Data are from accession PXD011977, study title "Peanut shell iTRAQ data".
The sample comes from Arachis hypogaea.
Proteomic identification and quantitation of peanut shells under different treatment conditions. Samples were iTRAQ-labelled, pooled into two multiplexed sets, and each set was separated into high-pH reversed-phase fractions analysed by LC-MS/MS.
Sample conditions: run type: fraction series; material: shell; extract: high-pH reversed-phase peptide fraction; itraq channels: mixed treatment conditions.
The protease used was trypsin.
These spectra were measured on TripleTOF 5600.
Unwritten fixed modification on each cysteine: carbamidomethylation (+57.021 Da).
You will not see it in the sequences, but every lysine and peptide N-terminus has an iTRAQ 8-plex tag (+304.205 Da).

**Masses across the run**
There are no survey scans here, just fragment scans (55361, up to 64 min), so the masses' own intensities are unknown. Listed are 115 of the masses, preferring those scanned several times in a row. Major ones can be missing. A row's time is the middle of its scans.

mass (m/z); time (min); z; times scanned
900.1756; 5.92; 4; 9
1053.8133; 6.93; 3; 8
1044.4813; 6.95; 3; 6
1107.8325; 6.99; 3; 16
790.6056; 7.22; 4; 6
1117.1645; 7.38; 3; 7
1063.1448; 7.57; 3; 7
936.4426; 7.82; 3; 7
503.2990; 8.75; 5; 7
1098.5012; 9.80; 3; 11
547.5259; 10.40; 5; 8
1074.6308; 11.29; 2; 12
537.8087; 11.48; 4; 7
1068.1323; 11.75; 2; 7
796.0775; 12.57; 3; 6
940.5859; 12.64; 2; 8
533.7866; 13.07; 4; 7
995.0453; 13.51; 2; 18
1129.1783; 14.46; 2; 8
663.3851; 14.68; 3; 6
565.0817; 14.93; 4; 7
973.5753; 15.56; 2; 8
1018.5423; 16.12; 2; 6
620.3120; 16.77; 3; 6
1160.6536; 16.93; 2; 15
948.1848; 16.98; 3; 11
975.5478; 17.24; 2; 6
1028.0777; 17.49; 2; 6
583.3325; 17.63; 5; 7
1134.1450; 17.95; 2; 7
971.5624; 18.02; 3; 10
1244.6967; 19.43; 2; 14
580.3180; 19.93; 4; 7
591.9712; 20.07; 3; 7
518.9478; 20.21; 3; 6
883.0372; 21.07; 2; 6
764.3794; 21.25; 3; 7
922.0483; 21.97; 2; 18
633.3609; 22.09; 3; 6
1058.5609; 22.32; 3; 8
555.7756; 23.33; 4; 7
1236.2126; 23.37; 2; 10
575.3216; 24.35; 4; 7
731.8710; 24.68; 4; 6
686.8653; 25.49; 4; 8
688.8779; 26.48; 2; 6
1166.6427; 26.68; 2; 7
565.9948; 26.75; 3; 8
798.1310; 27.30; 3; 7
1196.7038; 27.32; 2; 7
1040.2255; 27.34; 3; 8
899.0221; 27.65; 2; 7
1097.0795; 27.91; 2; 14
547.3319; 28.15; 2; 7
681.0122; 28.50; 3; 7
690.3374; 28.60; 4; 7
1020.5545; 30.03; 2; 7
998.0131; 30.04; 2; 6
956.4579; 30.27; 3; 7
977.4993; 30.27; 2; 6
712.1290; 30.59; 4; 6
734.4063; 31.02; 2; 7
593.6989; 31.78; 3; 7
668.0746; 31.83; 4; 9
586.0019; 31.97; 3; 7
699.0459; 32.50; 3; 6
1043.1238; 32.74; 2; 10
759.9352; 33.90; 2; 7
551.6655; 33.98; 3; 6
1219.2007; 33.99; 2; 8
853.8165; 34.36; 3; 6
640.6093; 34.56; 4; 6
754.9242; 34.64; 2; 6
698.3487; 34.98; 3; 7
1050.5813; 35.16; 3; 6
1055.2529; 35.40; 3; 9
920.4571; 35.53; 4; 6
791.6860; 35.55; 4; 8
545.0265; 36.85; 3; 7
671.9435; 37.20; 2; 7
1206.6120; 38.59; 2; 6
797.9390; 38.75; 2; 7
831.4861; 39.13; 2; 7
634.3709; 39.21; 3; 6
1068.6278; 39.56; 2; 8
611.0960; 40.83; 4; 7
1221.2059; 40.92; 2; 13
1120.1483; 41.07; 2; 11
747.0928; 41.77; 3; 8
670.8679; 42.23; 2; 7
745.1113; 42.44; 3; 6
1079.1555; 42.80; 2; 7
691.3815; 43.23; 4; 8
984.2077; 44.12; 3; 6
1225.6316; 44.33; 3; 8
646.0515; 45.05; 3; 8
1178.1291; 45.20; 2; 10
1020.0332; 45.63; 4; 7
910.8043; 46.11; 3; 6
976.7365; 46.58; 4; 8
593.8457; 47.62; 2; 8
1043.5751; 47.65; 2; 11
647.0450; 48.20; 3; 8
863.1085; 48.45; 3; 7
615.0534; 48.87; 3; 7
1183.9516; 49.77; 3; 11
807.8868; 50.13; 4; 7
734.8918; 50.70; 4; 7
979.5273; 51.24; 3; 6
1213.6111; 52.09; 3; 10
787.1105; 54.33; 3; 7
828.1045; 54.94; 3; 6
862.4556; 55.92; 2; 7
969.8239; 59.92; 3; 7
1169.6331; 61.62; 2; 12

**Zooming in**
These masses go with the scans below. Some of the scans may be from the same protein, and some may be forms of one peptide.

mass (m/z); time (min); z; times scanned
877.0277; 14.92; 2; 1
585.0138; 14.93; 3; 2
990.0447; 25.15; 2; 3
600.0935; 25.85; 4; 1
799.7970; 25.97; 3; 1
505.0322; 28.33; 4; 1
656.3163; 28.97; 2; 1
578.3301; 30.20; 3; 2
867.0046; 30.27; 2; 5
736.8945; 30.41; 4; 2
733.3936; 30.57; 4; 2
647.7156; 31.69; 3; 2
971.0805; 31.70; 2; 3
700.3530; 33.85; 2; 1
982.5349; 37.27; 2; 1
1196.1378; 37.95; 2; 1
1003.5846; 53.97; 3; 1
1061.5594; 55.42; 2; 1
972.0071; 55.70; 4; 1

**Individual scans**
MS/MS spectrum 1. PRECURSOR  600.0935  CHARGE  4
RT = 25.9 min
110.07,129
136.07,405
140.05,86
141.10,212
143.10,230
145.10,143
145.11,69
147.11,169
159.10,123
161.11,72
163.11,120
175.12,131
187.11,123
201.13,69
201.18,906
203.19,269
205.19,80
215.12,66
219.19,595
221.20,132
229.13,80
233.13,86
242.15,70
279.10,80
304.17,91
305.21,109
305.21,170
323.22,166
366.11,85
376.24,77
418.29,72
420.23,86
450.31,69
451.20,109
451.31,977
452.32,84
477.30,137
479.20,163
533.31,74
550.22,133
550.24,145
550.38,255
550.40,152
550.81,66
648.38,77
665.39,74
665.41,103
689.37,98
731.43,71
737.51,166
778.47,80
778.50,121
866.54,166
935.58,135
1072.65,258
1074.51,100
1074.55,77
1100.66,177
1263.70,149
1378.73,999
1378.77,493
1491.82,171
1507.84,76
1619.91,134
Peak assignments: {"y1 +K": 451.31, "y2 +V": 550.38, "y3 +D": 665.41, "y4 +L": 778.50, "b1 +K": 737.51, "b2 +E": 866.54, "b3++ +S": 477.30, "b4 +F": 1100.66, "b5 +Y": 1263.70, "b6 +D": 1378.73, "b7 +L": 1491.82, "b8 +Q": 1619.91, "y3-NH3": 648.38, "b3-H2O": 935.58, "a4": 1072.65, "imm(Y)": 136.07, "tag ion": 305.21}
Peptide candidates: {"KESFYDLQLDVK": 0.99}
Protein: Glycerol-3-phosphate acyltransferase RAM2 (Ahy_B09g098433, A0A444XR76)

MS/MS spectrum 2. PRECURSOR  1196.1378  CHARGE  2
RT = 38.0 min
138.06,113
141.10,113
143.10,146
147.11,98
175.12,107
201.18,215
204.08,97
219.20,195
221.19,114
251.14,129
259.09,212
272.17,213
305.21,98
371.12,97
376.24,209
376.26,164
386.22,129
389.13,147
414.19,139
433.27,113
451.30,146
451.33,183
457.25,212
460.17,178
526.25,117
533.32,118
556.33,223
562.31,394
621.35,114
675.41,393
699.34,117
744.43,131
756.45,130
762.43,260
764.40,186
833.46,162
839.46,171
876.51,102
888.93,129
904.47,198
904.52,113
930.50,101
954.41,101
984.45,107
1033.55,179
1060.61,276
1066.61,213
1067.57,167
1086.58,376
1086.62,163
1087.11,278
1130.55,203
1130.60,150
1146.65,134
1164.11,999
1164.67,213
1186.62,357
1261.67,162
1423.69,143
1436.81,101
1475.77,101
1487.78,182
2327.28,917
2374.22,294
Peak assignments: {"y1 +R": 175.12, "y2 +P": 272.17, "y3 +N": 386.22, "y4 +A": 457.25, "y5 +V": 556.33, "y7 +TV": 756.45, "y10 +NLM[+15.9949]": 1130.60, "y13 +ELD": 1487.78, "b1 +A": 376.26, "b2 +G": 433.27, "b3 +E": 562.31, "b4 +L": 675.41, "b5 +S": 762.43, "b6 +A": 833.46, "b7 +A": 904.52, "b8 +E": 1033.55, "b9 +L": 1146.65, "b10 +D": 1261.67, "y10-CH4SO": 1066.61, "b5-H2O": 744.43, "a7": 876.51}
Peptide candidates: {"AGELSAAELDNLM[+15.9949]TVVANPR": 0.99}
Protein: 40S ribosomal protein S18 (Ahy_A09g041659, A0A445BDE3)

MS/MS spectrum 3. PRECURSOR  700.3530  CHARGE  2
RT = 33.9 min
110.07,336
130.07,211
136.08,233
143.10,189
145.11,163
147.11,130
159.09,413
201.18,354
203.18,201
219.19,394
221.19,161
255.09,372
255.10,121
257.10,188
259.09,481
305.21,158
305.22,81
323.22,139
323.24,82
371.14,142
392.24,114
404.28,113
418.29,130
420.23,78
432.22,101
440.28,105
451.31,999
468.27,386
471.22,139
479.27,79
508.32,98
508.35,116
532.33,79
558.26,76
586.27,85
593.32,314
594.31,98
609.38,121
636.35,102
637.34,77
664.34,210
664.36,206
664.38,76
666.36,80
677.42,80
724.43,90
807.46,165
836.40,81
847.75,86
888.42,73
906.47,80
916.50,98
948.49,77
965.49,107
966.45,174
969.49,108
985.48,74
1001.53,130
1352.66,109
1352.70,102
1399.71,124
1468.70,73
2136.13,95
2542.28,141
Peak assignments: no ion series assigned
Peptide candidates: unknown

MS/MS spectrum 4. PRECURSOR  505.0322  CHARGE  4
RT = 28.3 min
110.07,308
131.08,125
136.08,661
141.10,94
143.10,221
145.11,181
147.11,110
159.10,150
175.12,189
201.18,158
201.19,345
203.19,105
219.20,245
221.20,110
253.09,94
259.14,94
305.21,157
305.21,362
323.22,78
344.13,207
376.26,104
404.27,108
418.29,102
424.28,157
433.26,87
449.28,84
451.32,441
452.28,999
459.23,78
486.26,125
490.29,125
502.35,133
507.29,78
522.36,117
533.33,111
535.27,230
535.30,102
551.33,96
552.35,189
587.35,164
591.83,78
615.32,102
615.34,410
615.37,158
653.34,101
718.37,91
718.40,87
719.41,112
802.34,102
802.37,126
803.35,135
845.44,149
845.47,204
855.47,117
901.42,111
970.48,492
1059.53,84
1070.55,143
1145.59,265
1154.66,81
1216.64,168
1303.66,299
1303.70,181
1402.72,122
Peak assignments: {"y7": 845.44, "y10 +SGR": 1145.59, "y11 +A": 1216.64, "y12 +S": 1303.66, "y13 +V": 1402.72, "b1 +F": 452.28, "b2 +Y": 615.34, "y2-NH3": 259.14, "a1": 424.28, "imm(Y)": 136.08, "tag ion": 305.21}
Peptide candidates: {"FYVSASGRPMDILTR": 0.99}
Protein: Glycerol-3-phosphate acyltransferase RAM2 (Ahy_B09g098433, A0A444XR76)

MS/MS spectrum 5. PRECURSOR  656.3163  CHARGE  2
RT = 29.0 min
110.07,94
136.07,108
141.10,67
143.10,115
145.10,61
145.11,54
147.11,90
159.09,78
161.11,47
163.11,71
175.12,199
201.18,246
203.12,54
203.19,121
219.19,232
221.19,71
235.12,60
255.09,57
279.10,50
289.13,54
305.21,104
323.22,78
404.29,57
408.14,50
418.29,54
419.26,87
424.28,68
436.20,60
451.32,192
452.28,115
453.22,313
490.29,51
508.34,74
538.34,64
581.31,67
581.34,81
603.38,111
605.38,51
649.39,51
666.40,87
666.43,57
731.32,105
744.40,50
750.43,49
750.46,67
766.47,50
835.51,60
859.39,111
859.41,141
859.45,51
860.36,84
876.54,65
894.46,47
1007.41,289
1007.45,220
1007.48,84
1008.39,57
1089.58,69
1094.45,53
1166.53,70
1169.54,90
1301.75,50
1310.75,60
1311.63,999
Peak assignments: {"y1 +R": 175.12, "y3 +FM": 453.22, "y5 +YD": 731.32, "y6 +E": 860.36, "b1 +F": 452.28, "b2 +E": 581.31, "b3 +Y": 744.40, "b4 +D": 859.41, "y2-NH3": 289.13, "y3-NH3": 436.20, "a1": 424.28, "parent": 1311.63, "internal EYD": 408.14, "imm(Y)": 136.07}
Peptide candidates: {"FEYDFMR": 0.90}
Protein: Glycerol-3-phosphate acyltransferase RAM2 (Ahy_B09g098433, A0A444XR76)

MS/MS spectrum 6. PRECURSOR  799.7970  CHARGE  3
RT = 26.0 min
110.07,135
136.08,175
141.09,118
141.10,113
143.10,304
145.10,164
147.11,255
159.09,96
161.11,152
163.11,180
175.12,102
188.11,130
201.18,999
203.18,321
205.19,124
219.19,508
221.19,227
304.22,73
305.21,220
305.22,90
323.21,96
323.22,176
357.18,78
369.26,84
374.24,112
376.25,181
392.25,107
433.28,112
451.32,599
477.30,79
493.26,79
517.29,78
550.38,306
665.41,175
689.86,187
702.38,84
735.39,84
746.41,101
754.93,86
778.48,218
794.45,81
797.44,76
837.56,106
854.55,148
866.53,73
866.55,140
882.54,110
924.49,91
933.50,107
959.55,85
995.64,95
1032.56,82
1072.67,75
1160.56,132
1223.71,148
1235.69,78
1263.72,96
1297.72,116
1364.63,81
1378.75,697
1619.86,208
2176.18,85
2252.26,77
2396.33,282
Same neutral mass as scan 1, at another charge and at about the same time. The peaks in common include that scan's b2, b3++, b5, b6, y1, y2 and y3.
Peak assignments: {"y1 +K": 451.32, "y2 +V": 550.38, "y3 +D": 665.41, "y4 +L": 778.48, "y8": 1297.72, "b1++ +K": 369.26, "b2 +E": 866.55, "b3++ +S": 477.30, "b5 +FY": 1263.72, "b6 +D": 1378.75, "b7++ +L": 746.41, "b8 +Q": 1619.86, "b10++ +LD": 924.49, "imm(Y)": 136.08, "tag ion": 305.21}
Peptide candidates: {"KESFYDLQLDVK": 0.99}
Protein: Glycerol-3-phosphate acyltransferase RAM2 (Ahy_B09g098433, A0A444XR76)

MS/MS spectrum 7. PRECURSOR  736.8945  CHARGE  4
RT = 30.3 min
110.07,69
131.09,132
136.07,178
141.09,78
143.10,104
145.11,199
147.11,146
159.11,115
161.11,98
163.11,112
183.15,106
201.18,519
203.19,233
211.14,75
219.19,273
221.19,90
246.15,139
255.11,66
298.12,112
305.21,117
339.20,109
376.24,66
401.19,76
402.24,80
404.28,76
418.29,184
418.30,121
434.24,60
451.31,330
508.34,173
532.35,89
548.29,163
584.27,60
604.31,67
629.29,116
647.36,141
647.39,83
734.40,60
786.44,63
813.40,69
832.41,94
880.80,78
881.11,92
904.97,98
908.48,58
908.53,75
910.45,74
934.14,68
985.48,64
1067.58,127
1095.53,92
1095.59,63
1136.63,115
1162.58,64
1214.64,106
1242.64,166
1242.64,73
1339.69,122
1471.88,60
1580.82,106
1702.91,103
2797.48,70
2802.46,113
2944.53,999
Peak assignments: {"y1 +K": 451.31, "y2 +G": 508.34, "y5 +RED": 908.53, "y7 +LD": 1136.63, "y12": 1702.91, "b1 +I": 418.30, "b2 +N": 532.35, "b3 +D": 647.36, "b4++ +R": 402.24, "b6 +YE": 1095.59, "b6++": 548.29, "b7 +F": 1242.64, "b8 +P": 1339.69, "b10 +LQ": 1580.82, "b12++ +LD": 904.97, "y4-H2O": 734.40, "b4-NH3": 786.44, "a6": 1067.58, "internal PLQ": 339.20, "imm(Y)": 136.07, "tag ion": 305.21}
Peptide candidates: {"INDRYEFPLQLDLDREDGK": 0.99}
Protein: Glycerol-3-phosphate acyltransferase RAM2 (Ahy_B09g098433, A0A444XR76)

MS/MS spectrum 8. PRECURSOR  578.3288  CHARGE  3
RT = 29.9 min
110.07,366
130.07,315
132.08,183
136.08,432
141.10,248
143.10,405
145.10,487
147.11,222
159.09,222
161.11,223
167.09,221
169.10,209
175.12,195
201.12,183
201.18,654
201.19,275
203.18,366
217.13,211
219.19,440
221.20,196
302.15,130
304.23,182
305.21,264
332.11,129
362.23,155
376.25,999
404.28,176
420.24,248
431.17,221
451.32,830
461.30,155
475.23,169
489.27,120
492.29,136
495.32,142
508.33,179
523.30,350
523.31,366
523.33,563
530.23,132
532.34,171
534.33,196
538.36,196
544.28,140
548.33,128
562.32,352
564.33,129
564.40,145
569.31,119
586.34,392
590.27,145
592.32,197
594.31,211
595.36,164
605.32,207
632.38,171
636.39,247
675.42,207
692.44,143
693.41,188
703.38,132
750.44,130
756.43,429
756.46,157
Peak assignments: {"y1 +R": 175.12, "y5": 489.27, "y6 +P": 586.34, "y8 +GL": 756.43, "y10++ +QV": 492.29, "b1 +A": 376.25, "b2 +F": 523.31, "b3 +L": 636.39, "b4 +N": 750.44, "y3-NH3": 302.15, "y6-NH3": 569.31, "a2": 495.32}
Peptide candidates: {"AFLNQVGLPAVSGR": 0.99}
Protein: DUF7963 domain-containing protein (Ahy_Scaffold1g106591, A0A444WQP1)

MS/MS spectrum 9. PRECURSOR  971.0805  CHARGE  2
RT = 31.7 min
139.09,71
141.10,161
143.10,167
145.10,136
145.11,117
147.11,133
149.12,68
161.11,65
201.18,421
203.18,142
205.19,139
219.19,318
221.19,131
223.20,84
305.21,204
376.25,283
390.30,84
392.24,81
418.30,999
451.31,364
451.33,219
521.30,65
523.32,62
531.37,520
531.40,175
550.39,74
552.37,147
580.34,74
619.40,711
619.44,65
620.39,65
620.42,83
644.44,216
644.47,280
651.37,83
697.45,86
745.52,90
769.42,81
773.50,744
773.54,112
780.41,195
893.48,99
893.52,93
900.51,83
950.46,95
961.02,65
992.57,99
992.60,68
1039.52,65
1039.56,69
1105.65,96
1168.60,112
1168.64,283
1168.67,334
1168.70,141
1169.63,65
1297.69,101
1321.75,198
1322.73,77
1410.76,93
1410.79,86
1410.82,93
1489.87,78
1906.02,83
Peak assignments: {"y1 +K": 451.31, "y2 +V": 550.39, "y3 +F": 697.45, "y8": 1168.64, "y9 +E": 1297.69, "y10 +L": 1410.79, "b1 +L": 418.30, "b2 +I": 531.37, "b3 +L": 644.47, "b4 +E": 773.50, "a1": 390.30, "tag ion": 305.21}
Peptide candidates: {"LILEPSASEFVK": 0.99}
Protein: Methylglutaconyl-CoA hydratase (Ahy_Scaffold1g107081, A0A444WUL5)

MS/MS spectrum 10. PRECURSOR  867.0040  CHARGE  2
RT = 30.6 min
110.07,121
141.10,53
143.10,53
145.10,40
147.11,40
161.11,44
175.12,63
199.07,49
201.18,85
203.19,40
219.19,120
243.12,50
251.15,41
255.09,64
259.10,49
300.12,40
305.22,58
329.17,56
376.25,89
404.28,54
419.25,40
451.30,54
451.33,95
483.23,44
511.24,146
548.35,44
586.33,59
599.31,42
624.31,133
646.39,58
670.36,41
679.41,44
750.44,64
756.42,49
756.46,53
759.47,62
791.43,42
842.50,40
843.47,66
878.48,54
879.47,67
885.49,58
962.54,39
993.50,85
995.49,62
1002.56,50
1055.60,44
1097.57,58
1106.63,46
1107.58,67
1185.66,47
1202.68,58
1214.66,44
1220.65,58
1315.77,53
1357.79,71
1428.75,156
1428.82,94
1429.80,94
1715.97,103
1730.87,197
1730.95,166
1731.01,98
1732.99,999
Same neutral mass as scan 8, at another charge. Shared peaks include scan 8's b1, b4, y1, y6 and y8.
Peak assignments: {"y1 +R": 175.12, "y6": 586.33, "y8 +GL": 756.42, "b1 +A": 376.25, "b4 +FLN": 750.44, "b10": 1315.77, "y9-H2O++": 419.25, "parent": 1732.99}
Peptide candidates: {"AFLNQVGLPAVSGR": 0.90}
Protein: DUF7963 domain-containing protein (Ahy_Scaffold1g106591, A0A444WQP1)

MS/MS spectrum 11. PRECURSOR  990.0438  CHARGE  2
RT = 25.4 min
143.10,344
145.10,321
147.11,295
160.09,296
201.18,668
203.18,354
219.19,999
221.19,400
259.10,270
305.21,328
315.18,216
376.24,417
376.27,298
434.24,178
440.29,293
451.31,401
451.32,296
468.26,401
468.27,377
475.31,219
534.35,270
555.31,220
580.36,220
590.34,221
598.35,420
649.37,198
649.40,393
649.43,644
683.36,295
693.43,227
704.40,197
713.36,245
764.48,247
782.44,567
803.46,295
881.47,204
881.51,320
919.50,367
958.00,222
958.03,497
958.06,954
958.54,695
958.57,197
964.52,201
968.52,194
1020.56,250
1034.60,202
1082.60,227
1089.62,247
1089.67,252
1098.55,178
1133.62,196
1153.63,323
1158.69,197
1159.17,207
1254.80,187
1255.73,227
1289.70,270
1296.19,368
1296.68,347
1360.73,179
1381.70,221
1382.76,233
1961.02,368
Peak assignments: {"y1 +K": 451.32, "y2 +M[+15.9949]": 598.35, "b1 +Y": 468.27, "b2 +S": 555.31, "b3 +Q": 683.36, "b4 +V": 782.44, "b5 +V": 881.51, "b6 +S": 968.52, "b8 +NA": 1153.63, "y2-CH4SO": 534.35, "a1": 440.29}
Peptide candidates: {"YSQVVSNALDM[+15.9949]K": 0.99}
Protein: 40S ribosomal protein S18 (Ahy_A09g041659, A0A445BDE3)

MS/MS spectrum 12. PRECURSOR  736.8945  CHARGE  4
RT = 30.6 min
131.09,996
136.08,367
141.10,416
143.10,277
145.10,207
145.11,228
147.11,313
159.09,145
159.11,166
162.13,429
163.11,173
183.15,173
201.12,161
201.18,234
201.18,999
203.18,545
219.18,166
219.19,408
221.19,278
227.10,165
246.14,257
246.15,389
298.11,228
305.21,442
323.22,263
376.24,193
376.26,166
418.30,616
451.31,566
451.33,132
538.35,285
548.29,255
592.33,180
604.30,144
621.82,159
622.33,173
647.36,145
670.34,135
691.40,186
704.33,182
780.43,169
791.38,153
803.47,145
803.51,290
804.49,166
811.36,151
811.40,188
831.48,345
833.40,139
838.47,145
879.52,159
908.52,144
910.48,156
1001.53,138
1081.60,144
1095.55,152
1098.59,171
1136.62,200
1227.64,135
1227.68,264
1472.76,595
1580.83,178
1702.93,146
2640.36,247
The same precursor as scan 7 and at about the same time. Recurring here: that scan's b1, b3, b6++, b10, y1, y5, y7 and y12.
Peak assignments: {"y1 +K": 451.31, "y5": 908.52, "y7 +LD": 1136.62, "y12": 1702.93, "b1 +I": 418.30, "b3 +ND": 647.36, "b4 +R": 803.47, "b6++ +YE": 548.29, "b7++ +F": 621.82, "b10 +PLQ": 1580.83, "b11-H2O++": 838.47, "imm(Y)": 136.08, "tag ion": 305.21}
Peptide candidates: {"INDRYEFPLQLDLDREDGK": 0.99}
Protein: Glycerol-3-phosphate acyltransferase RAM2 (Ahy_B09g098433, A0A444XR76)

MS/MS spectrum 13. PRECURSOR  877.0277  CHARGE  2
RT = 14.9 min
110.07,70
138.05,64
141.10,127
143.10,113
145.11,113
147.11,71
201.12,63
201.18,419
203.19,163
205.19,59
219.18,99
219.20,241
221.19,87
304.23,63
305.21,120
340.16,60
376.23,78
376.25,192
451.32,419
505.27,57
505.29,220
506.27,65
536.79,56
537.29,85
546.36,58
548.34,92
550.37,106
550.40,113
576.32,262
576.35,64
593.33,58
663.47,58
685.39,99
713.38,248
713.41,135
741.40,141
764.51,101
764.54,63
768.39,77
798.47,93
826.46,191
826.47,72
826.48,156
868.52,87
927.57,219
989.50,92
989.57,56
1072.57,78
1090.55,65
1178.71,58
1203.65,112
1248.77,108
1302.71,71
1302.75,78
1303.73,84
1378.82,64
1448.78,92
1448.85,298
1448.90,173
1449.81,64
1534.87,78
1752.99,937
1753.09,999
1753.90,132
Peak assignments: {"y1 +K": 451.32, "y2 +V": 550.40, "y3 +I": 663.47, "y4 +T": 764.51, "y5 +Y": 927.57, "y8 +AHL": 1248.77, "b1 +A": 376.25, "b2 +E": 505.29, "b3 +A": 576.32, "b4 +H": 713.38, "b5 +L": 826.47, "b8 +YTI": 1203.65, "b9 +V": 1302.75, "b7-H2O": 1072.57, "b7-H2O++": 536.79, "b8-H2O++": 593.33, "a3": 548.34, "a4": 685.39, "parent-NH3++": 868.52, "imm(H)": 110.07, "tag ion": 305.21}
Peptide candidates: {"AEAHLYTIVK": 0.99}
Protein: Glycerol-3-phosphate acyltransferase RAM2 (Ahy_B09g098433, A0A444XR76)

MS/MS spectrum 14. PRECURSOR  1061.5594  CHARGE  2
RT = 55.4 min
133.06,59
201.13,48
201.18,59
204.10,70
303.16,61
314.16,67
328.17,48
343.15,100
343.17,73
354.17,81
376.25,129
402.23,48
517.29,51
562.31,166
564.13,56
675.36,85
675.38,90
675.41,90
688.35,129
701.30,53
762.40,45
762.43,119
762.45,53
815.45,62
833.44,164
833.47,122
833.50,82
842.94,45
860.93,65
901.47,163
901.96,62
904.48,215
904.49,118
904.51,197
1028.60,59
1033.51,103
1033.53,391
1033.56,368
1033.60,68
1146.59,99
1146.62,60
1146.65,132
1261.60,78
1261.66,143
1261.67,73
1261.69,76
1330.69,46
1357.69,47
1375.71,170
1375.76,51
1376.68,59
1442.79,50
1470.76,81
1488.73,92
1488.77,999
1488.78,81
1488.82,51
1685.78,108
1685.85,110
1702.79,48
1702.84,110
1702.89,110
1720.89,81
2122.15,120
Compared with scan 2, this peptide measures about 269.16 Da lighter. The peaks in common include scan 2's b1, b3, b5, b6, b7, b8 and b10.
Peak assignments: {"y1 +N": 133.06, "y2 +A": 204.10, "y3 +V": 303.16, "y4 +V": 402.23, "b1 +A": 376.25, "b3 +GE": 562.31, "b5 +LS": 762.43, "b6 +A": 833.47, "b7 +A": 904.51, "b8 +E": 1033.56, "b9 +L": 1146.62, "b10 +D": 1261.66, "b11 +N": 1375.71, "b12 +L": 1488.78, "b14 +MT": 1720.89, "b6-H2O": 815.45, "b11-H2O": 1357.69, "b12-H2O": 1470.76, "b14-H2O": 1702.84}
Peptide candidates: {"AGELSAAELDNLMTVVAN": 0.99}
Protein: 40S ribosomal protein S18 (Ahy_A09g041659, A0A445BDE3)

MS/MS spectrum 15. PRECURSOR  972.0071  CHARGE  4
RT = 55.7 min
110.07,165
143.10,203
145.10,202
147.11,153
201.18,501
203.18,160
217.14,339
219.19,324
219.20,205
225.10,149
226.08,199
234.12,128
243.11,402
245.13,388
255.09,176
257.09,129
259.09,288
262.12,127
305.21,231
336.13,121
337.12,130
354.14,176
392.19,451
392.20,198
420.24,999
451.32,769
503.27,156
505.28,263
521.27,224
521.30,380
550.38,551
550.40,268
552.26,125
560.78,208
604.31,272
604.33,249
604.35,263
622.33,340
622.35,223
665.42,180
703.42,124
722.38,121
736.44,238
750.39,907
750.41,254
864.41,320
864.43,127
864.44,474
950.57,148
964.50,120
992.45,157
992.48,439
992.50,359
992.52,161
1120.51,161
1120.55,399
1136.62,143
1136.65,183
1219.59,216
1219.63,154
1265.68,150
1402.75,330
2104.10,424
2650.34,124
Peak assignments: {"y1 +K": 451.32, "y2 +V": 550.38, "y3 +D": 665.42, "y4 +A": 736.44, "y6 +TL": 950.57, "y8 +GE": 1136.65, "y9 +E": 1265.68, "y10 +H": 1402.75, "b1 +D": 420.24, "b2 +T": 521.30, "b3 +T": 622.33, "b4 +Q": 750.39, "b5 +N": 864.44, "b6 +Q": 992.50, "b7 +Q": 1120.55, "b8 +V": 1219.63, "b3-H2O": 604.33, "a6": 964.50, "internal NF-CO": 234.12, "internal QN": 243.11, "internal PF": 245.13, "internal NF": 262.12, "internal PFFL": 505.28, "internal PFFLVV": 703.42, "imm(H)": 110.07, "tag ion": 305.21}
Peptide candidates: {"DTTQNQQVQNFGDPFFLVVHEGETLADVK": 0.99}
Protein: Glycerol-3-phosphate acyltransferase RAM2 (Ahy_B09g098433, A0A444XR76)

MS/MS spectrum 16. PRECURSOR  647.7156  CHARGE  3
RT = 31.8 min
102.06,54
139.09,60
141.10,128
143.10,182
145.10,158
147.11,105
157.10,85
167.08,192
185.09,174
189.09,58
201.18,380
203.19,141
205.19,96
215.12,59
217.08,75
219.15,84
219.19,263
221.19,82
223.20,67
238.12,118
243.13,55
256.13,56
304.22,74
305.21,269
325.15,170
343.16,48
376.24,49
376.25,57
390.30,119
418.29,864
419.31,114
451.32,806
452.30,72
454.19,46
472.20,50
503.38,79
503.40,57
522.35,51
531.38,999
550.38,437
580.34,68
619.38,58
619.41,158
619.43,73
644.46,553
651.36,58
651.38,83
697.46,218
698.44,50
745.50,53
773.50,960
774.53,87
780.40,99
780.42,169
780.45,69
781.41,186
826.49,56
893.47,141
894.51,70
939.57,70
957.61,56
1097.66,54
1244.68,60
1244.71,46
The same neutral mass as scan 9, at another charge and at about the same time. Recurring here: that scan's b1, b2, b3, b4, y1, y2 and y3.
Peak assignments: {"y1 +K": 451.32, "y2 +V": 550.38, "y3 +F": 697.46, "y4 +E": 826.49, "b1 +L": 418.29, "b2 +I": 531.38, "b3 +L": 644.46, "b4 +E": 773.50, "b6 +PS": 957.61, "b9 +ASE": 1244.71, "b6-H2O": 939.57, "b8-H2O": 1097.66, "a1": 390.30, "a2": 503.40, "internal PS-H2O": 167.08, "internal PS": 185.09, "internal SE-CO": 189.09, "internal SE": 217.08, "internal PSA-H2O": 238.12, "internal LE": 243.13, "internal PSA": 256.13, "internal PSAS": 343.16, "internal PSASE": 472.20, "imm(E)": 102.06, "tag ion": 305.21}
Peptide candidates: {"LILEPSASEFVK": 0.99}
Protein: Methylglutaconyl-CoA hydratase (Ahy_Scaffold1g107081, A0A444WUL5)

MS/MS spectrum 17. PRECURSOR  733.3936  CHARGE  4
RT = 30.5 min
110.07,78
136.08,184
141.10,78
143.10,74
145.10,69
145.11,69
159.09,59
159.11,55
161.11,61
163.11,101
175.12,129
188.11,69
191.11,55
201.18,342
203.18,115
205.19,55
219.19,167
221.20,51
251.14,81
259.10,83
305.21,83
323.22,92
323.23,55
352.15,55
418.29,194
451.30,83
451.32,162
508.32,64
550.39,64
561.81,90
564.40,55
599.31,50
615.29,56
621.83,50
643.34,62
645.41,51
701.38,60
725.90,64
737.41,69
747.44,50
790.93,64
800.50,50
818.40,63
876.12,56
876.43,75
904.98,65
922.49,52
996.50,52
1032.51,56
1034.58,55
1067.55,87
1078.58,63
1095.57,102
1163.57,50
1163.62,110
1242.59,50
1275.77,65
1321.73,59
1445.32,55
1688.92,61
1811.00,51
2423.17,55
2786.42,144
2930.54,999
Peak assignments: {"y1 +K": 451.32, "y7++": 561.81, "y12": 1688.92, "b1 +I": 418.29, "b6": 1095.57, "b7++ +F": 621.83, "b10++ +PLQ": 790.93, "b12++ +LD": 904.98, "b17": 2423.17, "parent": 2930.54, "imm(Y)": 136.08}
Peptide candidates: {"INDRYEFPLQLDLDRDDGK": 0.90}
Protein: a variant or close relative of Glycerol-3-phosphate acyltransferase RAM2 (Ahy_B09g098433, A0A444XR76)

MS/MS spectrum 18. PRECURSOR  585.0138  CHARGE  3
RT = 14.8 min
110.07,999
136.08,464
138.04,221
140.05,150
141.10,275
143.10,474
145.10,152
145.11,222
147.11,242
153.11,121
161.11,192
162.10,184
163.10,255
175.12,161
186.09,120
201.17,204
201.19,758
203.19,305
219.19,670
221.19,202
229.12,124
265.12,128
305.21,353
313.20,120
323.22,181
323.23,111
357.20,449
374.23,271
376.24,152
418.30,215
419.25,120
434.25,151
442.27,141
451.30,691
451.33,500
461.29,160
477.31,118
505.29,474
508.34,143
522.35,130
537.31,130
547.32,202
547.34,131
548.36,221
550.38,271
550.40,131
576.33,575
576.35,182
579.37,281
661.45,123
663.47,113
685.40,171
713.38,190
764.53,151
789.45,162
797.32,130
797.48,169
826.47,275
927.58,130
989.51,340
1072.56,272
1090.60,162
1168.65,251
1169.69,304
The same neutral mass as scan 13, in a different charge state and at about the same time. Recurring here: that scan's b1, b2, b3, b4, b5, y3 and y5.
Peak assignments: {"y2 +VK": 550.38, "y3 +I": 663.47, "y4 +T": 764.53, "y5 +Y": 927.58, "b1 +A": 376.24, "b2 +E": 505.29, "b3 +A": 576.33, "b4 +H": 713.38, "b4++": 357.20, "b5 +L": 826.47, "b7 +YT": 1090.60, "b7-H2O": 1072.56, "a2": 477.31, "imm(H)": 110.07, "imm(Y)": 136.08, "tag ion": 305.21}
Peptide candidates: {"AEAHLYTIVK": 0.99}
Protein: Glycerol-3-phosphate acyltransferase RAM2 (Ahy_B09g098433, A0A444XR76)

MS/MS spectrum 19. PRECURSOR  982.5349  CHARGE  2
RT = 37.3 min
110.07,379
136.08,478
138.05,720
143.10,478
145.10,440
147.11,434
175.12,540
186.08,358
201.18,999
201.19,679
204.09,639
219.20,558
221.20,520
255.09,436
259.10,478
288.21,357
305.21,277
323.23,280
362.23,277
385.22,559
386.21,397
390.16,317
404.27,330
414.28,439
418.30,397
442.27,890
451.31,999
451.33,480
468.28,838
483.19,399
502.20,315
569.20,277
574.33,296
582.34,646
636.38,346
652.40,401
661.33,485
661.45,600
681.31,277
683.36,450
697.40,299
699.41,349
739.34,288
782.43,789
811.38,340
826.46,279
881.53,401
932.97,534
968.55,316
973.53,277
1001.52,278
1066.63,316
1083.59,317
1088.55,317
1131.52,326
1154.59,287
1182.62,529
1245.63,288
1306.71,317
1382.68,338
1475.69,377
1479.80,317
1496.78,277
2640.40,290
Relative to scan 11, the neutral mass is about 15.02 Da lighter. Shared peaks include that scan's b1, b3, b4 and y1.
Peak assignments: {"y1 +K": 451.33, "y7": 1083.59, "y8 +V": 1182.62, "y11 +SQV": 1496.78, "b1 +Y": 468.28, "b3 +SQ": 683.36, "b4 +V": 782.43, "b6 +VS": 968.55, "b8 +N[+0.9840]A": 1154.59, "parent-H2O++": 973.53, "imm(Y)": 136.08}
Peptide candidates: {"YSQVVSN[+0.9840]ALDMK": 0.85, "other": 0.15}
Protein: 40S ribosomal protein S18 (Ahy_A09g041659, A0A445BDE3)

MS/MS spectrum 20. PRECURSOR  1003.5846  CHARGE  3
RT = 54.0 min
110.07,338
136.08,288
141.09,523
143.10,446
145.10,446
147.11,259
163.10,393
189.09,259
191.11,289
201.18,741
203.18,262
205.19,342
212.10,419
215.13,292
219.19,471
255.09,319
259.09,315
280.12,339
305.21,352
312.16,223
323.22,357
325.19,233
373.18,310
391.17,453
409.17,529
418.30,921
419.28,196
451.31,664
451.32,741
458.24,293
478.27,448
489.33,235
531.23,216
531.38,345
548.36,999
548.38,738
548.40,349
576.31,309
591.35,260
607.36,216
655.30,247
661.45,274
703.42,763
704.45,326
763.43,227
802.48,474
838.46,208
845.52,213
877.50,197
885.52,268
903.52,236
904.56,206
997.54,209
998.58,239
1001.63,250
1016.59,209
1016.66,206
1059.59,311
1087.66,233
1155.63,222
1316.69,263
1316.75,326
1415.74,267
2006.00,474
Peak assignments: {"y1 +K": 451.32, "y2 +P": 548.38, "y3 +L": 661.45, "b1 +L": 418.30, "b2 +L": 531.38, "b4 +GD": 703.42, "b8": 1087.66, "b11 +N[+0.9840]GG": 1316.75, "b6-H2O": 885.52, "internal PNI": 325.19, "imm(H)": 110.07}
Peptide candidates: {"LLGDVTIAN[+0.9840]GGVMPNIHNLLLPK": 0.60, "LLGDVTIANGGVMPNIHNLLLPK at M+1": 0.05, "other": 0.35}
Protein: Histone H2A (Ahy_A03g014941, A0A445A444), if the peptide is right

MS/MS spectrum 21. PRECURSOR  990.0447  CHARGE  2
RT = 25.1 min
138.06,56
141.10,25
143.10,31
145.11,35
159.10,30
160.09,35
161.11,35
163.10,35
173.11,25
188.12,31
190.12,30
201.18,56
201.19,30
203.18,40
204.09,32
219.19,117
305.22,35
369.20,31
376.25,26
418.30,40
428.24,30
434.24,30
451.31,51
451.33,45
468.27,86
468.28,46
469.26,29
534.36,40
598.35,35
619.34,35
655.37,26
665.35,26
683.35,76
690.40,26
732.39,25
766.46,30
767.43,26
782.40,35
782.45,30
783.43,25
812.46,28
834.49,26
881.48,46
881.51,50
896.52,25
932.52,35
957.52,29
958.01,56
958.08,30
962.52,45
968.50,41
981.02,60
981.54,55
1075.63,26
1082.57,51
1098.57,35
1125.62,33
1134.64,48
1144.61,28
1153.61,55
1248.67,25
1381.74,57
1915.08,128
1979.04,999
The same precursor as scan 11 and at about the same time. The peaks in common include scan 11's b1, b3, b4, b5 and y2.
Peak assignments: {"y2 +M[+15.9949]K": 598.35, "y7": 1098.57, "b1 +Y": 468.28, "b3 +SQ": 683.35, "b4 +V": 782.45, "b5 +V": 881.51, "b7 +SN": 1082.57, "b8 +A": 1153.61, "b10 +LD": 1381.74, "b3-H2O": 665.35, "b9-H2O": 1248.67, "a3": 655.37, "a8": 1125.62, "parent-H2O++": 981.02, "parent-NH3++": 981.54}
Peptide candidates: {"YSQVVSNALDM[+15.9949]K": 0.99}
Protein: 40S ribosomal protein S18 (Ahy_A09g041659, A0A445BDE3)

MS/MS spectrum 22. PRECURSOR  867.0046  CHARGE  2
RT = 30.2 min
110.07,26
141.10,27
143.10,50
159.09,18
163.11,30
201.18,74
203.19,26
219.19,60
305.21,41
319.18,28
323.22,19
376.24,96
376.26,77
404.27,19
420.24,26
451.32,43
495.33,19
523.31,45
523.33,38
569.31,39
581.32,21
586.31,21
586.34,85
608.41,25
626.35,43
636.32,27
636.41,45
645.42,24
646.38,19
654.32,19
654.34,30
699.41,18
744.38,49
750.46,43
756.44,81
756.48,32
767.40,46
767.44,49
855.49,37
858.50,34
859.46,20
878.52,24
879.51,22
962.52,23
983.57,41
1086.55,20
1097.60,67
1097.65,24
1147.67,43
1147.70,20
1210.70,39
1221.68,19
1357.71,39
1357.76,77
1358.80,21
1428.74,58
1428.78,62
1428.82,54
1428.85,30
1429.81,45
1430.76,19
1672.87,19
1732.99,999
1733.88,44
Same precursor as scan 10 and at about the same time. The peaks in common include scan 10's b1, b4, y6 and y8.
Peak assignments: {"y3 +SGR": 319.18, "y6 +PAV": 586.34, "y7 +L": 699.41, "y8 +G": 756.44, "y9 +V": 855.49, "y10 +Q": 983.57, "y11 +N": 1097.60, "y12 +L": 1210.70, "y13 +F": 1357.76, "b1 +A": 376.24, "b3 +FL": 636.41, "b4 +N": 750.46, "b8": 1147.67, "y6-NH3": 569.31, "a2": 495.33, "a3": 608.41, "parent-NH3++": 858.50}
Peptide candidates: {"AFLNQVGLPAVSGR": 0.99}
Protein: DUF7963 domain-containing protein (Ahy_Scaffold1g106591, A0A444WQP1)

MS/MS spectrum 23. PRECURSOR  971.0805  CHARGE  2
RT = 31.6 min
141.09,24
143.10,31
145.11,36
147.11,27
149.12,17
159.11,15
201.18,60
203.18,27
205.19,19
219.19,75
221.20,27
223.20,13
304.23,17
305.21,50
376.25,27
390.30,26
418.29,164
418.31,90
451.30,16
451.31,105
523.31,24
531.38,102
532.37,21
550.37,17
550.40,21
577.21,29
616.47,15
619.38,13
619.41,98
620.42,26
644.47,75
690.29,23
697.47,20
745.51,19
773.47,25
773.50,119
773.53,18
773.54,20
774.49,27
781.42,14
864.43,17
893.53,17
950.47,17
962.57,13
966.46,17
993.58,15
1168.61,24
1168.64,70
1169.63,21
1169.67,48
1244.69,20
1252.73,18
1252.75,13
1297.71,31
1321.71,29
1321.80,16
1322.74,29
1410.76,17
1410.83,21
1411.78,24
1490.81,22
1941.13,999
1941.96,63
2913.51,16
Same precursor as scan 9 and at about the same time. Shared peaks include that scan's b2, b3, b4, y1, y2, y8, y9 and y10.
Peak assignments: {"y1 +K": 451.31, "y2 +V": 550.40, "y3 +F": 697.47, "y8": 1168.64, "y9 +E": 1297.71, "y10 +L": 1410.76, "b1 +L": 418.29, "b2 +I": 531.38, "b3 +L": 644.47, "b4 +E": 773.50, "b9": 1244.69, "b11 +FV": 1490.81, "a1": 390.30, "a3": 616.47, "a4": 745.51, "parent-NH3++": 962.57, "parent": 1941.13, "tag ion": 305.21}
Peptide candidates: {"LILEPSASEFVK": 0.99}
Protein: Methylglutaconyl-CoA hydratase (Ahy_Scaffold1g107081, A0A444WUL5)

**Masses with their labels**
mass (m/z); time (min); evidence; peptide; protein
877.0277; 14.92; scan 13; AEAHLYTIVK; Glycerol-3-phosphate acyltransferase RAM2 (A0A444XR76)
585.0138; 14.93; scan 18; AEAHLYTIVK; Glycerol-3-phosphate acyltransferase RAM2 (A0A444XR76)
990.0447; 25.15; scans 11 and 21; YSQVVSNALDM[+15.9949]K; 40S ribosomal protein S18 (A0A445BDE3)
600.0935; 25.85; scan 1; KESFYDLQLDVK; Glycerol-3-phosphate acyltransferase RAM2 (A0A444XR76)
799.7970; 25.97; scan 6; KESFYDLQLDVK; Glycerol-3-phosphate acyltransferase RAM2 (A0A444XR76)
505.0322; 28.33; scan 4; FYVSASGRPMDILTR; Glycerol-3-phosphate acyltransferase RAM2 (A0A444XR76)
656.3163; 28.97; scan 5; FEYDFMR; Glycerol-3-phosphate acyltransferase RAM2 (A0A444XR76)
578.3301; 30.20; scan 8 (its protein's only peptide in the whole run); AFLNQVGLPAVSGR; DUF7963 domain-containing protein (A0A444WQP1) (rests on one peptide)
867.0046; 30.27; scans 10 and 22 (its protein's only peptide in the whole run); AFLNQVGLPAVSGR; DUF7963 domain-containing protein (A0A444WQP1) (rests on one peptide)
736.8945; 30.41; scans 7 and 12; INDRYEFPLQLDLDREDGK; Glycerol-3-phosphate acyltransferase RAM2 (A0A444XR76)
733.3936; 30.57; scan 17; INDRYEFPLQLDLDRDDGK; a variant or close relative of Glycerol-3-phosphate acyltransferase RAM2 (A0A444XR76)
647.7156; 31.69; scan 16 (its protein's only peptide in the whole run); LILEPSASEFVK; Methylglutaconyl-CoA hydratase (A0A444WUL5) (rests on one peptide)
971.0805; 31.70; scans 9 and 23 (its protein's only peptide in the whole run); LILEPSASEFVK; Methylglutaconyl-CoA hydratase (A0A444WUL5) (rests on one peptide)
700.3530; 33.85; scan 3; unassigned; -
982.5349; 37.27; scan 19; YSQVVSN[+0.9840]ALDMK; 40S ribosomal protein S18 (A0A445BDE3)
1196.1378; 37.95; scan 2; AGELSAAELDNLM[+15.9949]TVVANPR; 40S ribosomal protein S18 (A0A445BDE3)
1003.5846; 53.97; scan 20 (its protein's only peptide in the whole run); LLGDVTIAN[+0.9840]GGVMPNIHNLLLPK (uncertain); Histone H2A (A0A445A444), if the peptide is right (rests on one peptide)
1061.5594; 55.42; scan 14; AGELSAAELDNLMTVVAN; 40S ribosomal protein S18 (A0A445BDE3)
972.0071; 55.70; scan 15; DTTQNQQVQNFGDPFFLVVHEGETLADVK; Glycerol-3-phosphate acyltransferase RAM2 (A0A444XR76)

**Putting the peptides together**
- Scans 1, 4, 5, 6, 7, 12, 13, 15, 17 and 18: 7 peptides of Glycerol-3-phosphate acyltransferase RAM2 (Ahy_B09g098433, A0A444XR76) or of its close relatives.
- Scans 2, 11, 14, 19 and 21: 3 peptides of 40S ribosomal protein S18 (Ahy_A09g041659, A0A445BDE3). These scans cover residues 66-85 and 105-116 of its 161 residues.